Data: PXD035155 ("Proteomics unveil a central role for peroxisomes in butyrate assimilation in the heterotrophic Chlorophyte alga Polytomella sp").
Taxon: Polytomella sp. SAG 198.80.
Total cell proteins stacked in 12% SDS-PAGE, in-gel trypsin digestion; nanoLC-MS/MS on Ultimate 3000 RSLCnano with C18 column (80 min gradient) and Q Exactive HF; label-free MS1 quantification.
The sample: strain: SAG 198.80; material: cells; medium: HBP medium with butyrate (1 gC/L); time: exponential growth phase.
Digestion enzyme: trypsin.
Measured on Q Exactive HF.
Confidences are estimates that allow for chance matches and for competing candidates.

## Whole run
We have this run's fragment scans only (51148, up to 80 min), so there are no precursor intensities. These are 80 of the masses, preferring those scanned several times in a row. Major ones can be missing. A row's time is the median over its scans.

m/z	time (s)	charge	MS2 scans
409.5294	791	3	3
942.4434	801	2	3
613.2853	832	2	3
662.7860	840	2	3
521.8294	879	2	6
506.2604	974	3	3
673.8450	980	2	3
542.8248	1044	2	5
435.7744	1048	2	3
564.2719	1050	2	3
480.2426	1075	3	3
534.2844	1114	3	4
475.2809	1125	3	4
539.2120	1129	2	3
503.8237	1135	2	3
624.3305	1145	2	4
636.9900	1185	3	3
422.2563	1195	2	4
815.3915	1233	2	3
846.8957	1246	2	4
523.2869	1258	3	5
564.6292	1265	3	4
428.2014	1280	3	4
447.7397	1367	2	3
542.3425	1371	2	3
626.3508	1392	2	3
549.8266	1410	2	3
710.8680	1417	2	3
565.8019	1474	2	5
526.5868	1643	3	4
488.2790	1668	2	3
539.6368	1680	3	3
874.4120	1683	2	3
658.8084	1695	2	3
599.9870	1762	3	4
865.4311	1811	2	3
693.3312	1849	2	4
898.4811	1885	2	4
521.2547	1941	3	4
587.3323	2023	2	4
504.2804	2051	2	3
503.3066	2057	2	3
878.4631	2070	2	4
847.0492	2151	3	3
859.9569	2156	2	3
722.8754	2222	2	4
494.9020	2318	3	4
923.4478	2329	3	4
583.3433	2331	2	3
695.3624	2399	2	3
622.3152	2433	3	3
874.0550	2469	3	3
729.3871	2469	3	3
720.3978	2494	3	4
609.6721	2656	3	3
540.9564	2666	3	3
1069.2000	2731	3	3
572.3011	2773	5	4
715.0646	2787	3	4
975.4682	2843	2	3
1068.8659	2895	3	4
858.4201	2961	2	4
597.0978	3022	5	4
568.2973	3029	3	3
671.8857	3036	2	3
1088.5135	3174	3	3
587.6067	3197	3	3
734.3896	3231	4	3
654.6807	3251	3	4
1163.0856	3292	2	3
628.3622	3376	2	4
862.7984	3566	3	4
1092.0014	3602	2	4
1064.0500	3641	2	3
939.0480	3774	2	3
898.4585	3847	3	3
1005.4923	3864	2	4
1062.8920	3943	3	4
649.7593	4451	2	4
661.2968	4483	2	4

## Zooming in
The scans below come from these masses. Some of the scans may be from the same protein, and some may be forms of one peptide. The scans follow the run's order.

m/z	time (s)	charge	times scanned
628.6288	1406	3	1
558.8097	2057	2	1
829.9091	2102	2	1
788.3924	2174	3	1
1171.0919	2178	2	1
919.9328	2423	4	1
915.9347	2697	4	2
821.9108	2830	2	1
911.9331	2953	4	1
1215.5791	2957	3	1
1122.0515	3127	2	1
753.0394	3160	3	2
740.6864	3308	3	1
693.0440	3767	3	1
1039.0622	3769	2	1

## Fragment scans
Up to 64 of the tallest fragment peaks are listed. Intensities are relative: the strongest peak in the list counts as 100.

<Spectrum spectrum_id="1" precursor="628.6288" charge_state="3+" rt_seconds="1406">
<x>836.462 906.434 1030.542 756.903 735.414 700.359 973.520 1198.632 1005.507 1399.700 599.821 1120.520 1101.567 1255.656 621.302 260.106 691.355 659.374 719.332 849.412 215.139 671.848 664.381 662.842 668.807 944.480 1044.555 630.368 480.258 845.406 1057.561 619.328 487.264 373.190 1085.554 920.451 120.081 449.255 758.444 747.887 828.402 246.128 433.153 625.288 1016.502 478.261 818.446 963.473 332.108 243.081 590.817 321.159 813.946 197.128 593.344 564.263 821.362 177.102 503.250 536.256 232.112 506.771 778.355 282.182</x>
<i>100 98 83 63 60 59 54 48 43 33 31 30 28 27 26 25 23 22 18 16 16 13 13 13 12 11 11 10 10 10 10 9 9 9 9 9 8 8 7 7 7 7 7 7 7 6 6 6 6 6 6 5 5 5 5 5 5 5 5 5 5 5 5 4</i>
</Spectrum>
Interpreted peaks: 120.081 = immonium F; 215.139 = a2; 321.159 = y2; 332.108 = int SED; 433.153 = int TSED; 449.255 = y3; 503.250 = y9++; 621.302 = y5; 625.288 = y11++; 668.807 = y12++; 719.332 = y13++; 821.362 = y15++; 849.412 = y7; 906.434 = y8; 1005.507 = y9; 1120.520 = y10
Proposed peptide: EIGFTSEDVGLDGDKC(+71.04)K
Confidence: moderate, 75%
Protein: S-adenosylmethionine synthase (PPAR00522_LOCUS7771, A0A7S0YBR9, Polytomella parva), if the peptide is right

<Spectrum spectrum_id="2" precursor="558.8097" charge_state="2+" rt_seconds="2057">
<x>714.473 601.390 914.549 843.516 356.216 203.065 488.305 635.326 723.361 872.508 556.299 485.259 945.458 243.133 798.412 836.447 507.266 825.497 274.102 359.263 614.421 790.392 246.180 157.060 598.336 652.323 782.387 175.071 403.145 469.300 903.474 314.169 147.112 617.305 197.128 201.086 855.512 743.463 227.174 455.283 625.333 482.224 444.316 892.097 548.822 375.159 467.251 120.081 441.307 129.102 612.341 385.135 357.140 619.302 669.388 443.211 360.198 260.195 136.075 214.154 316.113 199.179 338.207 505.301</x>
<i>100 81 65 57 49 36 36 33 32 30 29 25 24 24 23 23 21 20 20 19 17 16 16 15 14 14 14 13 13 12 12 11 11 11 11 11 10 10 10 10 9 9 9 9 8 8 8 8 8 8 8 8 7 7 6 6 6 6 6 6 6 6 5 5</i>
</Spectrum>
Interpreted peaks: 129.102 = y1-H2O; 147.112 = y1; 175.071 = a2; 199.179 = int IL-CO; 201.086 = int AE; 203.065 = b2; 227.174 = int IL; 243.133 = int EI; 246.180 = y2; 274.102 = b3; 314.169 = int AEI; 316.113 = int DAE; 338.207 = int EIL-H2O; 356.216 = int EIL; 359.263 = y3; 385.135 = b4-H2O; 403.145 = b4; 455.283 = int LEIV; 469.300 = int ILEI; 485.259 = int EILE; 488.305 = y4; 601.390 = y5; 714.473 = y6; 825.497 = y7-H2O; 843.516 = y7; 914.549 = y8
Proposed peptide: SDAEILEIVK
Confidence: very strong, 99%
Protein: S-adenosylmethionine synthase (PPAR00522_LOCUS7771, A0A7S0YBR9, Polytomella parva)

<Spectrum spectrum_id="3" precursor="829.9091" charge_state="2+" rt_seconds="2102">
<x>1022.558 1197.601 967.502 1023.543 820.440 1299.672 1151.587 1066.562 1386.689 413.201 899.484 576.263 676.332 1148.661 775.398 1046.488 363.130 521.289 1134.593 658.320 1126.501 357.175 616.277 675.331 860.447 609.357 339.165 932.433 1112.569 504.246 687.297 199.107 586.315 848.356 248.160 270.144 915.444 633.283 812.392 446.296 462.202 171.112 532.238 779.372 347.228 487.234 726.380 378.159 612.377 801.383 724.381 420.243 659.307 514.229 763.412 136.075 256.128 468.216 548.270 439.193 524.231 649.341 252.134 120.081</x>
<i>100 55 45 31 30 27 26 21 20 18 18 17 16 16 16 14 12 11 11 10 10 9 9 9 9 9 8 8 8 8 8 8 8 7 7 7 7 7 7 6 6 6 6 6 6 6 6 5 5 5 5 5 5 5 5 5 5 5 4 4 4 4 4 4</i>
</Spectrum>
Interpreted peaks: 120.081 = immonium F; 363.130 = b3; 420.243 = y4; 462.202 = b4; 521.289 = y5; 763.412 = y7; 779.372 = y14++; 820.440 = y8; 967.502 = y9; 1066.562 = y10; 1197.601 = y11
Proposed peptide: TNM(+15.99)VMVFGEITTTAK
Confidence: very strong, 99%
Protein: S-adenosylmethionine synthase (PPAR00522_LOCUS7771, A0A7S0YBR9, Polytomella parva)

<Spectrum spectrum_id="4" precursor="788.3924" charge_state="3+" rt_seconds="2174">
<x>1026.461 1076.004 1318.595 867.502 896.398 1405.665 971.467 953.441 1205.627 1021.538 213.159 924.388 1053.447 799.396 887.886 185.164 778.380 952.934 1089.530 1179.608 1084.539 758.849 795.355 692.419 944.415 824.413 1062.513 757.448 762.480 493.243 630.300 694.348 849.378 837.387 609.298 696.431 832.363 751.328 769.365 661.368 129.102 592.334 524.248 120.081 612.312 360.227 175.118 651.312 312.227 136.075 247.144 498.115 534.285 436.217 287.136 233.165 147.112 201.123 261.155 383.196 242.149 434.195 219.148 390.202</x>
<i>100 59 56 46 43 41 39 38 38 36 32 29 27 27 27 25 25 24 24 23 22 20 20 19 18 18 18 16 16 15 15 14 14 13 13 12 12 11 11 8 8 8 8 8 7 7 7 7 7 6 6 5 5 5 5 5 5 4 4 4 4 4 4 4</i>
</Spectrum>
Interpreted peaks: 120.081 = immonium F; 129.102 = y1-H2O; 147.112 = y1; 185.164 = a2; 213.159 = b2; 219.148 = int VF-CO; 247.144 = int VF; 312.227 = b3; 360.227 = int LVF; 390.202 = int FIE; 436.217 = y4; 493.243 = y5; 630.300 = y6; 758.849 = y15-NH3++; 769.365 = y8-NH3; 887.886 = y17-NH3++; 896.398 = y17++; 944.415 = y18-NH3++; 952.934 = y18++; 953.441 = y10-H2O; 971.467 = y10; 1026.461 = y19++; 1076.004 = y20++; 1084.539 = y11; 1318.595 = y13; 1405.665 = y14
Proposed peptide: VLVFIEEQSPDIGQGVHGMGTK with a sodium ion in place of a proton (+21.982 Da) (unlocalised)
Confidence: strong, 90%
Protein: S-adenosylmethionine synthase (PPAR00522_LOCUS7771, A0A7S0YBR9, Polytomella parva)

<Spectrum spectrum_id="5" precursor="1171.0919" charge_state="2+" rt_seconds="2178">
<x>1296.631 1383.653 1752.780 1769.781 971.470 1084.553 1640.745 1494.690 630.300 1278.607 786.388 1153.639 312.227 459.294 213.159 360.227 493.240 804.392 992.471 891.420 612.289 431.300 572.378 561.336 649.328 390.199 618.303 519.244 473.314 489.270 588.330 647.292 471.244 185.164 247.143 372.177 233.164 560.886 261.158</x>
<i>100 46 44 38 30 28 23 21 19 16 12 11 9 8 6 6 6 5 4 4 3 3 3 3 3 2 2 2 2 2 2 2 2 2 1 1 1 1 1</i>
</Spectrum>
Relative to scan 4, the neutral mass is about 21.99 Da lighter. The peaks in common include scan 4's b2, b3, y5, y6, y10 and y11. Shifted by that mass: scan 4's y13 to 1296.631, y14 to 1383.653.
Interpreted peaks: 185.164 = a2; 213.159 = b2; 233.164 = int FI-CO; 247.143 = int VF; 261.158 = int FI; 312.227 = b3; 360.227 = int LVF; 372.177 = int IEE; 390.199 = int FIE; 431.300 = a4; 459.294 = b4; 473.314 = int LVFI; 489.270 = int VFIE; 493.240 = y5; 519.244 = int FIEE; 572.378 = b5; 612.289 = y6-H2O; 630.300 = y6; 786.388 = y8; 971.470 = y10; 1084.553 = y11; 1296.631 = y13; 1383.653 = y14; 1494.690 = y15-NH3; 1752.780 = y17-NH3
Proposed peptide: VLVFIEEQSPDIGQGVHGMGTK
Confidence: very strong, 99%
Protein: S-adenosylmethionine synthase (PPAR00522_LOCUS7771, A0A7S0YBR9, Polytomella parva)

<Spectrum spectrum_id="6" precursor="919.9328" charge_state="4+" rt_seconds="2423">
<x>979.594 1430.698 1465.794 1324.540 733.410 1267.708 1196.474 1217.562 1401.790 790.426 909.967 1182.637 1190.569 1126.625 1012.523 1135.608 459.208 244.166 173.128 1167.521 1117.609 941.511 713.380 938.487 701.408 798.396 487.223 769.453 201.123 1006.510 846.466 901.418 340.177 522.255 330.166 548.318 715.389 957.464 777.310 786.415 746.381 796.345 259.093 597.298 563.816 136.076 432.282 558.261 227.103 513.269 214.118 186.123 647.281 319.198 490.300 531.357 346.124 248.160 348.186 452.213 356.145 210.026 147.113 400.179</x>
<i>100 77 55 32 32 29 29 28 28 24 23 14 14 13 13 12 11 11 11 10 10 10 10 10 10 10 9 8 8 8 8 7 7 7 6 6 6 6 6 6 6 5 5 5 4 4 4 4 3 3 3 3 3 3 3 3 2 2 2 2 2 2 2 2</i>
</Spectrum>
Interpreted peaks: 136.076 = immonium Y; 147.113 = y1; 173.128 = a2; 201.123 = b2; 248.160 = y2; 319.198 = y3; 330.166 = b3; 346.124 = int TDE; 432.282 = y4; 459.208 = b4; 487.223 = int PELM(+15.99); 490.300 = y9++; 548.318 = int PLTHV; 563.816 = y10++; 701.408 = y13-CH4SO++; 733.410 = y13++; 769.453 = y7; 979.594 = y9; 1126.625 = y10; 1465.794 = y13
Proposed peptide: SLEEVGAGDQGHM(+15.99)FGYATDETPELM(+15.99)PLTHVLATK
Confidence: strong, 90%
Protein: S-adenosylmethionine synthase (PPAR00522_LOCUS7771, A0A7S0YBR9, Polytomella parva)

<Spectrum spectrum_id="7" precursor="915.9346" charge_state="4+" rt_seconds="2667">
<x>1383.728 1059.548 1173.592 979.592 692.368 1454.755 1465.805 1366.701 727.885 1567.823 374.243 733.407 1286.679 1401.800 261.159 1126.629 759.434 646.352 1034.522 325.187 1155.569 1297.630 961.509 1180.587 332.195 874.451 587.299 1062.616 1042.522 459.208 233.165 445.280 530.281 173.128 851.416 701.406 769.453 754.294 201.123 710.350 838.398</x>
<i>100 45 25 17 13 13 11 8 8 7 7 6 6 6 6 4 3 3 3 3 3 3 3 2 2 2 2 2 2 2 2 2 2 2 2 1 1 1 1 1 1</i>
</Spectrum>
Relative to scan 6, this peptide measures about 15.99 Da lighter. Recurring here: that scan's b2, b4, y7, y9, y10, y13 and y13++.
Interpreted peaks: 173.128 = a2; 201.123 = b2; 459.208 = b4; 701.406 = y13-CH4SO++; 733.407 = y13++; 769.453 = y7; 979.592 = y9; 1126.629 = y10; 1401.800 = y13-CH4SO; 1465.805 = y13
Proposed peptide: SLEEVGAGDQGHMFGYATDETPELM(+15.99)PLTHVLATK
Confidence: weak, 60%
Protein: S-adenosylmethionine synthase (PPAR00522_LOCUS7771, A0A7S0YBR9, Polytomella parva), if the peptide is right

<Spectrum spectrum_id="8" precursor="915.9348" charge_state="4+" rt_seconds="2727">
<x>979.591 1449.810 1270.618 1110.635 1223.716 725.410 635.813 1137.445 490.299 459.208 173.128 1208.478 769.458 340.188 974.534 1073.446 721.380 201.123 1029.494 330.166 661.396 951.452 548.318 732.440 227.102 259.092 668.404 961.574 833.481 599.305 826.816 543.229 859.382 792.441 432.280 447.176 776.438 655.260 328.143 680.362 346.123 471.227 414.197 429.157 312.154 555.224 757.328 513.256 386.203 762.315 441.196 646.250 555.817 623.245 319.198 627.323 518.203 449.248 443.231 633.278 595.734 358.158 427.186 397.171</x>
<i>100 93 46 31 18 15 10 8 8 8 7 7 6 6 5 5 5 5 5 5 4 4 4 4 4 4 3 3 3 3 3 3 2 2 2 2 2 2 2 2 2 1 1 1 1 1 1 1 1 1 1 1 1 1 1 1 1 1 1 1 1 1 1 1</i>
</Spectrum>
Against scan 6, the neutral mass is about 15.99 Da lighter. The peaks in common include scan 6's b2, b3, b4, y3, y4, y7, y9 and y9++. Moved by the same mass, divided by the ion's charge: that scan's y10 to 1110.635, y10++ to 555.817, y13 to 1449.810, y13++ to 725.410.
Interpreted peaks: 173.128 = a2; 201.123 = b2; 227.102 = int PE; 259.092 = int EE; 312.154 = b3-H2O; 319.198 = y3; 330.166 = b3; 340.188 = int PEL; 346.123 = int TDE; 358.158 = int EEV; 432.280 = y4; 441.196 = b4-H2O; 443.231 = int MPLT; 449.248 = int PLTH; 459.208 = b4; 471.227 = int PELM; 490.299 = y9++; 548.318 = int PLTHV; 555.817 = y10++; 668.404 = y6; 725.410 = y13++; 757.328 = b15-H2O++; 769.458 = y7; 961.574 = y9-H2O; 979.591 = y9; 1110.635 = y10; 1223.716 = y11; 1449.810 = y13
Proposed peptide: SLEEVGAGDQGHM(+15.99)FGYATDETPELMPLTHVLATK
Confidence: strong, 90%
Protein: S-adenosylmethionine synthase (PPAR00522_LOCUS7771, A0A7S0YBR9, Polytomella parva)

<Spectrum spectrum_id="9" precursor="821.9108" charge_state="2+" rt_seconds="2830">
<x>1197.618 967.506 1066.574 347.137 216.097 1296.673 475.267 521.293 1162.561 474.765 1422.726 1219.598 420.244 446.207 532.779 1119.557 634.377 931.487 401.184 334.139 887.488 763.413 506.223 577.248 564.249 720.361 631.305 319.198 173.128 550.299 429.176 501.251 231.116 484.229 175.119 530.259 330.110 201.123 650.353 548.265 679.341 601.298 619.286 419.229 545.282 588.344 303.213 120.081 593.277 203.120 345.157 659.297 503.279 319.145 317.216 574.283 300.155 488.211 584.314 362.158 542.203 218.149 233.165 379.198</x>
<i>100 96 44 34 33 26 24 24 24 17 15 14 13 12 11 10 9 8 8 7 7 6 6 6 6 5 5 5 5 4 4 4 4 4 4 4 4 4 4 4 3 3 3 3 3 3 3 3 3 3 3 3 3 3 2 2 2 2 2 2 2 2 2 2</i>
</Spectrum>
Compared with scan 3, this peptide measures about 16.00 Da lighter. Recurring here: that scan's y4, y5, y7, y9, y10 and y11. Shifted by that mass: that scan's b3 to 347.137, b4 to 446.207.
Interpreted peaks: 120.081 = immonium F; 201.123 = y2-NH3; 203.120 = int MV-CO; 216.097 = b2; 218.149 = y2; 231.116 = int MV; 300.155 = int GEI; 319.145 = a3; 319.198 = y3; 330.110 = b3-NH3; 334.139 = int FGE; 345.157 = int NMV; 347.137 = b3; 362.158 = int MVM; 420.244 = y4; 429.176 = b4-NH3; 446.207 = b4; 503.279 = y5-H2O; 521.293 = y5; 577.248 = b5; 634.377 = y6; 659.297 = b6-NH3; 763.413 = y7; 967.506 = y9; 1066.574 = y10; 1197.618 = y11; 1296.673 = y12
Proposed peptide: TNMVMVFGEITTTAK
Confidence: very strong, 99%
Protein: S-adenosylmethionine synthase (PPAR00522_LOCUS7771, A0A7S0YBR9, Polytomella parva)

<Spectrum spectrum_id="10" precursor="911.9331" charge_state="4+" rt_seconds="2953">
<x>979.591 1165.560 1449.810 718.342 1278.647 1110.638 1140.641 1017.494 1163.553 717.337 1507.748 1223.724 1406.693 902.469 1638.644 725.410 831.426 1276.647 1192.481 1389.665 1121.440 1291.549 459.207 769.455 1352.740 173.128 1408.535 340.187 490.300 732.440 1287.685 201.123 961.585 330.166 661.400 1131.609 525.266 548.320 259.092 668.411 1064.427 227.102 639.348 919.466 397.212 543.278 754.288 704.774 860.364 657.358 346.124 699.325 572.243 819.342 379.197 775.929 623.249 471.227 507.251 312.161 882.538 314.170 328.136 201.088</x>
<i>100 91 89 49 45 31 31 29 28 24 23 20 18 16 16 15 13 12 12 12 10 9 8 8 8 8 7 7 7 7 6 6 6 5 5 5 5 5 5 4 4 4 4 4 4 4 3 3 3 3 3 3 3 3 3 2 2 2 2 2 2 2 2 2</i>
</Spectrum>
Against scan 8, this peptide measures about 16.01 Da lighter. Recurring here: that scan's y6, y7, y9, y9++, y10, y11, y13 and y13++.
Interpreted peaks: 173.128 = a2; 201.123 = b2; 330.166 = b3; 340.187 = int PEL; 346.124 = int TDE; 459.207 = b4; 471.227 = int PELM; 490.300 = y9++; 548.320 = int PLTHV; 661.400 = int PLTHVL; 668.411 = y6; 725.410 = y13++; 769.455 = y7; 775.929 = y14++; 882.538 = y8; 961.585 = y9-H2O; 979.591 = y9; 1110.638 = y10; 1223.724 = y11; 1449.810 = y13
Proposed peptide: SLEEVGAGDQGHMFGYATDETPELMPLTHVLATK
Confidence: strong, 90%
Protein: S-adenosylmethionine synthase (PPAR00522_LOCUS7771, A0A7S0YBR9, Polytomella parva)

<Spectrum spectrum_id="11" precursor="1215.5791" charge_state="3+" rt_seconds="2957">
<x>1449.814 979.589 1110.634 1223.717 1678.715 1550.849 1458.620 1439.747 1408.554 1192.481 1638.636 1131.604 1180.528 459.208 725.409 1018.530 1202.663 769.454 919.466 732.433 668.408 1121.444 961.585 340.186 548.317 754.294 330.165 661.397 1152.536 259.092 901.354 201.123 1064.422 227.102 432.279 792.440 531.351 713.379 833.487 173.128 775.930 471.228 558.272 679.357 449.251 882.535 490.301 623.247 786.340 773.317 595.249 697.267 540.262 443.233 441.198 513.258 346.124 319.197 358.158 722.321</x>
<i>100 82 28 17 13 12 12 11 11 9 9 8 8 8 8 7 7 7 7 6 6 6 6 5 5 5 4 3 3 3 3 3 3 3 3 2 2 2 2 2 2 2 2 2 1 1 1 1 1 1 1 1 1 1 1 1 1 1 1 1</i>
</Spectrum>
The same neutral mass as scan 10, at another charge and at about the same time. Shared peaks include scan 10's y8, y9, y9++, y10, y11, y13, y13++ and y14++.
Interpreted peaks: 173.128 = a2; 201.123 = b2; 227.102 = int PE; 259.092 = int EE; 319.197 = y3; 330.165 = b3; 340.186 = int PEL; 346.124 = int TDE; 358.158 = int EEV; 432.279 = y4; 441.198 = b4-H2O; 443.233 = int MPLT; 449.251 = int PLTH; 459.208 = b4; 471.228 = int PELM; 490.301 = y9++; 531.351 = y5; 540.262 = b5-H2O; 548.317 = int PLTHV; 558.272 = b5; 661.397 = int PLTHVL; 668.408 = y6; 725.409 = y13++; 769.454 = y7; 775.930 = y14++; 882.535 = y8; 961.585 = y9-H2O; 979.589 = y9; 1110.634 = y10; 1180.528 = b12; 1223.717 = y11; 1449.814 = y13; 1458.620 = b14; 1550.849 = y14; 1678.715 = b16
Proposed peptide: SLEEVGAGDQGHMFGYATDETPELMPLTHVLATK
Confidence: very strong, 99%
Protein: S-adenosylmethionine synthase (PPAR00522_LOCUS7771, A0A7S0YBR9, Polytomella parva)

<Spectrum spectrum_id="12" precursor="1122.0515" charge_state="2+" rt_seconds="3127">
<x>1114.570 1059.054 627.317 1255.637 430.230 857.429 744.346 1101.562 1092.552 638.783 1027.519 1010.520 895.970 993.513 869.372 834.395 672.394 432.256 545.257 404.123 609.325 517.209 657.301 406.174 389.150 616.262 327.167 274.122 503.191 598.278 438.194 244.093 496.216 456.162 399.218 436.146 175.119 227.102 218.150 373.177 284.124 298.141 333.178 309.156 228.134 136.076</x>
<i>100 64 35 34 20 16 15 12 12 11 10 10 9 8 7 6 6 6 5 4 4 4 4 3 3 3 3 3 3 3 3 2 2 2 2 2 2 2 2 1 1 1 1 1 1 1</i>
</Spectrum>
Interpreted peaks: 218.150 = y2; 274.122 = b2; 284.124 = int PDA; 333.178 = y3; 389.150 = b3; 404.123 = int C(+57.02)DQ; 430.230 = y4; 503.191 = int C(+57.02)DQV; 517.209 = b4; 545.257 = y5; 744.346 = y7; 857.429 = y8; 1010.520 = y10-NH3; 1255.637 = y12
Proposed peptide: LC(+57.02)DQVSDAVLDAVLAQDPDAK
Confidence: very strong, 99%
Protein: S-adenosylmethionine synthase (PPAR00522_LOCUS7771, A0A7S0YBR9, Polytomella parva)

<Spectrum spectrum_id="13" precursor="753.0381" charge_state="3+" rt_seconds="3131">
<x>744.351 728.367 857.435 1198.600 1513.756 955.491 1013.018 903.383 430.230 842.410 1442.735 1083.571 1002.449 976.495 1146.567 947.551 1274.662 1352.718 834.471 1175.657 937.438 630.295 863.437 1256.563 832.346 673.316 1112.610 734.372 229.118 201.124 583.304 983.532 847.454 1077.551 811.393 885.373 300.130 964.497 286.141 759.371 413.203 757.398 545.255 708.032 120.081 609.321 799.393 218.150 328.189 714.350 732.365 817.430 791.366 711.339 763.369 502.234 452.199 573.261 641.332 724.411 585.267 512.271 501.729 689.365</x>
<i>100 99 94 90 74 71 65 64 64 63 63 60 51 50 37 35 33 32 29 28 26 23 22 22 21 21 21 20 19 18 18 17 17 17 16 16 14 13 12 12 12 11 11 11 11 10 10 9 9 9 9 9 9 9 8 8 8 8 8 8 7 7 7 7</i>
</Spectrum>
Compared with scan 12, the neutral mass is about 14.00 Da heavier. Recurring here: scan 12's y2, y4, y5, y7 and y8.
Interpreted peaks: 201.124 = y2-NH3; 218.150 = y2; 286.141 = int DAV; 328.189 = int VLD; 413.203 = y4-NH3; 430.230 = y4; 545.255 = y5; 630.295 = b5; 673.316 = y6; 744.351 = y7; 832.346 = b7; 857.435 = y8; 885.373 = b8-H2O; 903.383 = b8; 976.495 = y19-H2O++; 1002.449 = b9; 1513.756 = b14
Proposed peptide: LC(+71.04)DQVSDAVLDAVLAQDPDAK
Confidence: moderate, 70%
Protein: S-adenosylmethionine synthase (PPAR00522_LOCUS7771, A0A7S0YBR9, Polytomella parva), if the peptide is right

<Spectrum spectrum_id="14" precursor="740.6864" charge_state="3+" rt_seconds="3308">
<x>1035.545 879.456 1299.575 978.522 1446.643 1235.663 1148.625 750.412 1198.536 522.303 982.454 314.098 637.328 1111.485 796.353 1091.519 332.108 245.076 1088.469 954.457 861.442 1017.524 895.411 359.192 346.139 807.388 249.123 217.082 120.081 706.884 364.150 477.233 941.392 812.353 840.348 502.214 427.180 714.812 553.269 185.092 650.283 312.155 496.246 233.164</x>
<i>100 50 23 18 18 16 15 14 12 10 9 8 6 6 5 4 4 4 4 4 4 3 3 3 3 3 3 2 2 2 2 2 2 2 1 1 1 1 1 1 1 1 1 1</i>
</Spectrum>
Interpreted peaks: 120.081 = immonium F; 185.092 = b2; 346.139 = int DTF-H2O; 359.192 = y3; 364.150 = int DTF; 477.233 = int LDTF; 496.246 = y4; 553.269 = y5; 650.283 = y12++; 714.812 = y13-H2O++; 796.353 = y7; 895.411 = y8; 982.454 = y9; 1091.519 = b10-H2O; 1111.485 = y10; 1198.536 = y11; 1299.575 = y12; 1446.643 = y13
Proposed peptide: (+42.01)-AALDTFLFTSESVNEGHPDK
Confidence: very strong, 99%
Protein: S-adenosylmethionine synthase (PPAR00522_LOCUS7771, A0A7S0YBR9, Polytomella parva)

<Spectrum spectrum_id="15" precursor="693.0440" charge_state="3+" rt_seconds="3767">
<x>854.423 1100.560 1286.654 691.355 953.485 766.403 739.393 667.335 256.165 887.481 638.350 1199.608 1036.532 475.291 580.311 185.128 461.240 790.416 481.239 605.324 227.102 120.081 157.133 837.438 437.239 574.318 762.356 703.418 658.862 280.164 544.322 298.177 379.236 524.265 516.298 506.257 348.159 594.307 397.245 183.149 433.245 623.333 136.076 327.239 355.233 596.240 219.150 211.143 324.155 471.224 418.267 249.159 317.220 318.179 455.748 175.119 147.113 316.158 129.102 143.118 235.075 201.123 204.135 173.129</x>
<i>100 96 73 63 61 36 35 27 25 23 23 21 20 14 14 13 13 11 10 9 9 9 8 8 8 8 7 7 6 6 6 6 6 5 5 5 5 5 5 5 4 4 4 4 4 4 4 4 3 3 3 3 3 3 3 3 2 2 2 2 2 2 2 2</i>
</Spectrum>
Interpreted peaks: 120.081 = immonium F; 129.102 = y1-H2O; 136.076 = immonium Y; 147.113 = y1; 157.133 = a2; 183.149 = int PL-CO; 185.128 = b2; 201.123 = y4-NH3++; 211.143 = int PL; 227.102 = int PE; 256.165 = b3; 280.164 = int PLS-H2O; 298.177 = int PLS; 317.220 = y3; 324.155 = int PEP; 327.239 = a4; 355.233 = b4; 397.245 = int PLSV; 418.267 = y4; 433.245 = int SVFV; 437.239 = int PEPL; 461.240 = int VFVD; 475.291 = y5; 638.350 = y6; 739.393 = y7; 854.423 = y8; 953.485 = y9; 1100.560 = y10; 1286.654 = y12
Proposed peptide: AIAVPEPLSVFVDTYGTGIK
Confidence: very strong, 99%
Protein: S-adenosylmethionine synthase (PPAR00522_LOCUS7771, A0A7S0YBR9, Polytomella parva)

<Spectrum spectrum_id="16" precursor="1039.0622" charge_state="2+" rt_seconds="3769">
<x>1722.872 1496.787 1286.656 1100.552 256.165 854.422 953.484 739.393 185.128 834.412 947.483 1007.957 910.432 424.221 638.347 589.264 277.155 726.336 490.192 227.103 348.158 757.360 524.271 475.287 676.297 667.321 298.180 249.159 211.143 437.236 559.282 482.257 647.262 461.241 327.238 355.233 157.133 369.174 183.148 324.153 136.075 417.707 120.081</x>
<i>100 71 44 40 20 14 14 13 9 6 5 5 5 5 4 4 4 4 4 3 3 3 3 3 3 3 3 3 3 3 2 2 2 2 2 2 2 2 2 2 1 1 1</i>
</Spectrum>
Same neutral mass as scan 15, at another charge and at about the same time. The peaks in common include that scan's b4, y5, y6, y7, y8, y9, y10 and y12.
Interpreted peaks: 120.081 = immonium F; 136.075 = immonium Y; 157.133 = a2; 183.148 = int PL-CO; 185.128 = b2; 211.143 = int PL; 227.103 = int PE; 256.165 = b3; 324.153 = int PEP; 327.238 = a4; 355.233 = b4; 437.236 = int PEPL; 475.287 = y5; 524.271 = int PEPLS; 638.347 = y6; 739.393 = y7; 854.422 = y8; 953.484 = y9; 1100.552 = y10; 1286.656 = y12; 1496.787 = y14; 1722.872 = y16
Proposed peptide: AIAVPEPLSVFVDTYGTGIK
Confidence: very strong, 99%
Protein: S-adenosylmethionine synthase (PPAR00522_LOCUS7771, A0A7S0YBR9, Polytomella parva)

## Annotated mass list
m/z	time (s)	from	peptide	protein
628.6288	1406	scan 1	EIGFTSEDVGLDGDKC(+71.04)K (uncertain)	S-adenosylmethionine synthase (A0A7S0YBR9), if the peptide is right
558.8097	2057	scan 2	SDAEILEIVK	S-adenosylmethionine synthase (A0A7S0YBR9)
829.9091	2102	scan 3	TNM(+15.99)VMVFGEITTTAK	S-adenosylmethionine synthase (A0A7S0YBR9)
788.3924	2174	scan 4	VLVFIEEQSPDIGQGVHGMGTK and a sodium ion in place of a proton (+21.982 Da), position not fixed by the fragments	S-adenosylmethionine synthase (A0A7S0YBR9)
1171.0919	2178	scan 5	VLVFIEEQSPDIGQGVHGMGTK	S-adenosylmethionine synthase (A0A7S0YBR9)
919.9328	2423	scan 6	SLEEVGAGDQGHM(+15.99)FGYATDETPELM(+15.99)PLTHVLATK	S-adenosylmethionine synthase (A0A7S0YBR9)
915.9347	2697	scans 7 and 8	SLEEVGAGDQGHM(+15.99)FGYATDETPELMPLTHVLATK	S-adenosylmethionine synthase (A0A7S0YBR9)
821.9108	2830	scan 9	TNMVMVFGEITTTAK	S-adenosylmethionine synthase (A0A7S0YBR9)
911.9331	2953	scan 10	SLEEVGAGDQGHMFGYATDETPELMPLTHVLATK	S-adenosylmethionine synthase (A0A7S0YBR9)
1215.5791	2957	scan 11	SLEEVGAGDQGHMFGYATDETPELMPLTHVLATK	S-adenosylmethionine synthase (A0A7S0YBR9)
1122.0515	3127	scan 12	LC(+57.02)DQVSDAVLDAVLAQDPDAK	S-adenosylmethionine synthase (A0A7S0YBR9)
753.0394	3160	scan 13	LC(+71.04)DQVSDAVLDAVLAQDPDAK (uncertain)	S-adenosylmethionine synthase (A0A7S0YBR9), if the peptide is right
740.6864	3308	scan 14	(+42.01)-AALDTFLFTSESVNEGHPDK	S-adenosylmethionine synthase (A0A7S0YBR9)
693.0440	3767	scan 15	AIAVPEPLSVFVDTYGTGIK	S-adenosylmethionine synthase (A0A7S0YBR9)
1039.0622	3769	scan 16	AIAVPEPLSVFVDTYGTGIK	S-adenosylmethionine synthase (A0A7S0YBR9)

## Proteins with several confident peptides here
- Scans 2, 3, 4, 5, 6, 8, 9, 10, 11, 12, 14, 15 and 16: 7 peptides of S-adenosylmethionine synthase (PPAR00522_LOCUS7771, A0A7S0YBR9, Polytomella parva). These scans cover residues 2-42, 51-65, 95-150 and 312-341 of its 389 residues. Scans 1, 7 and 13 may belong here too.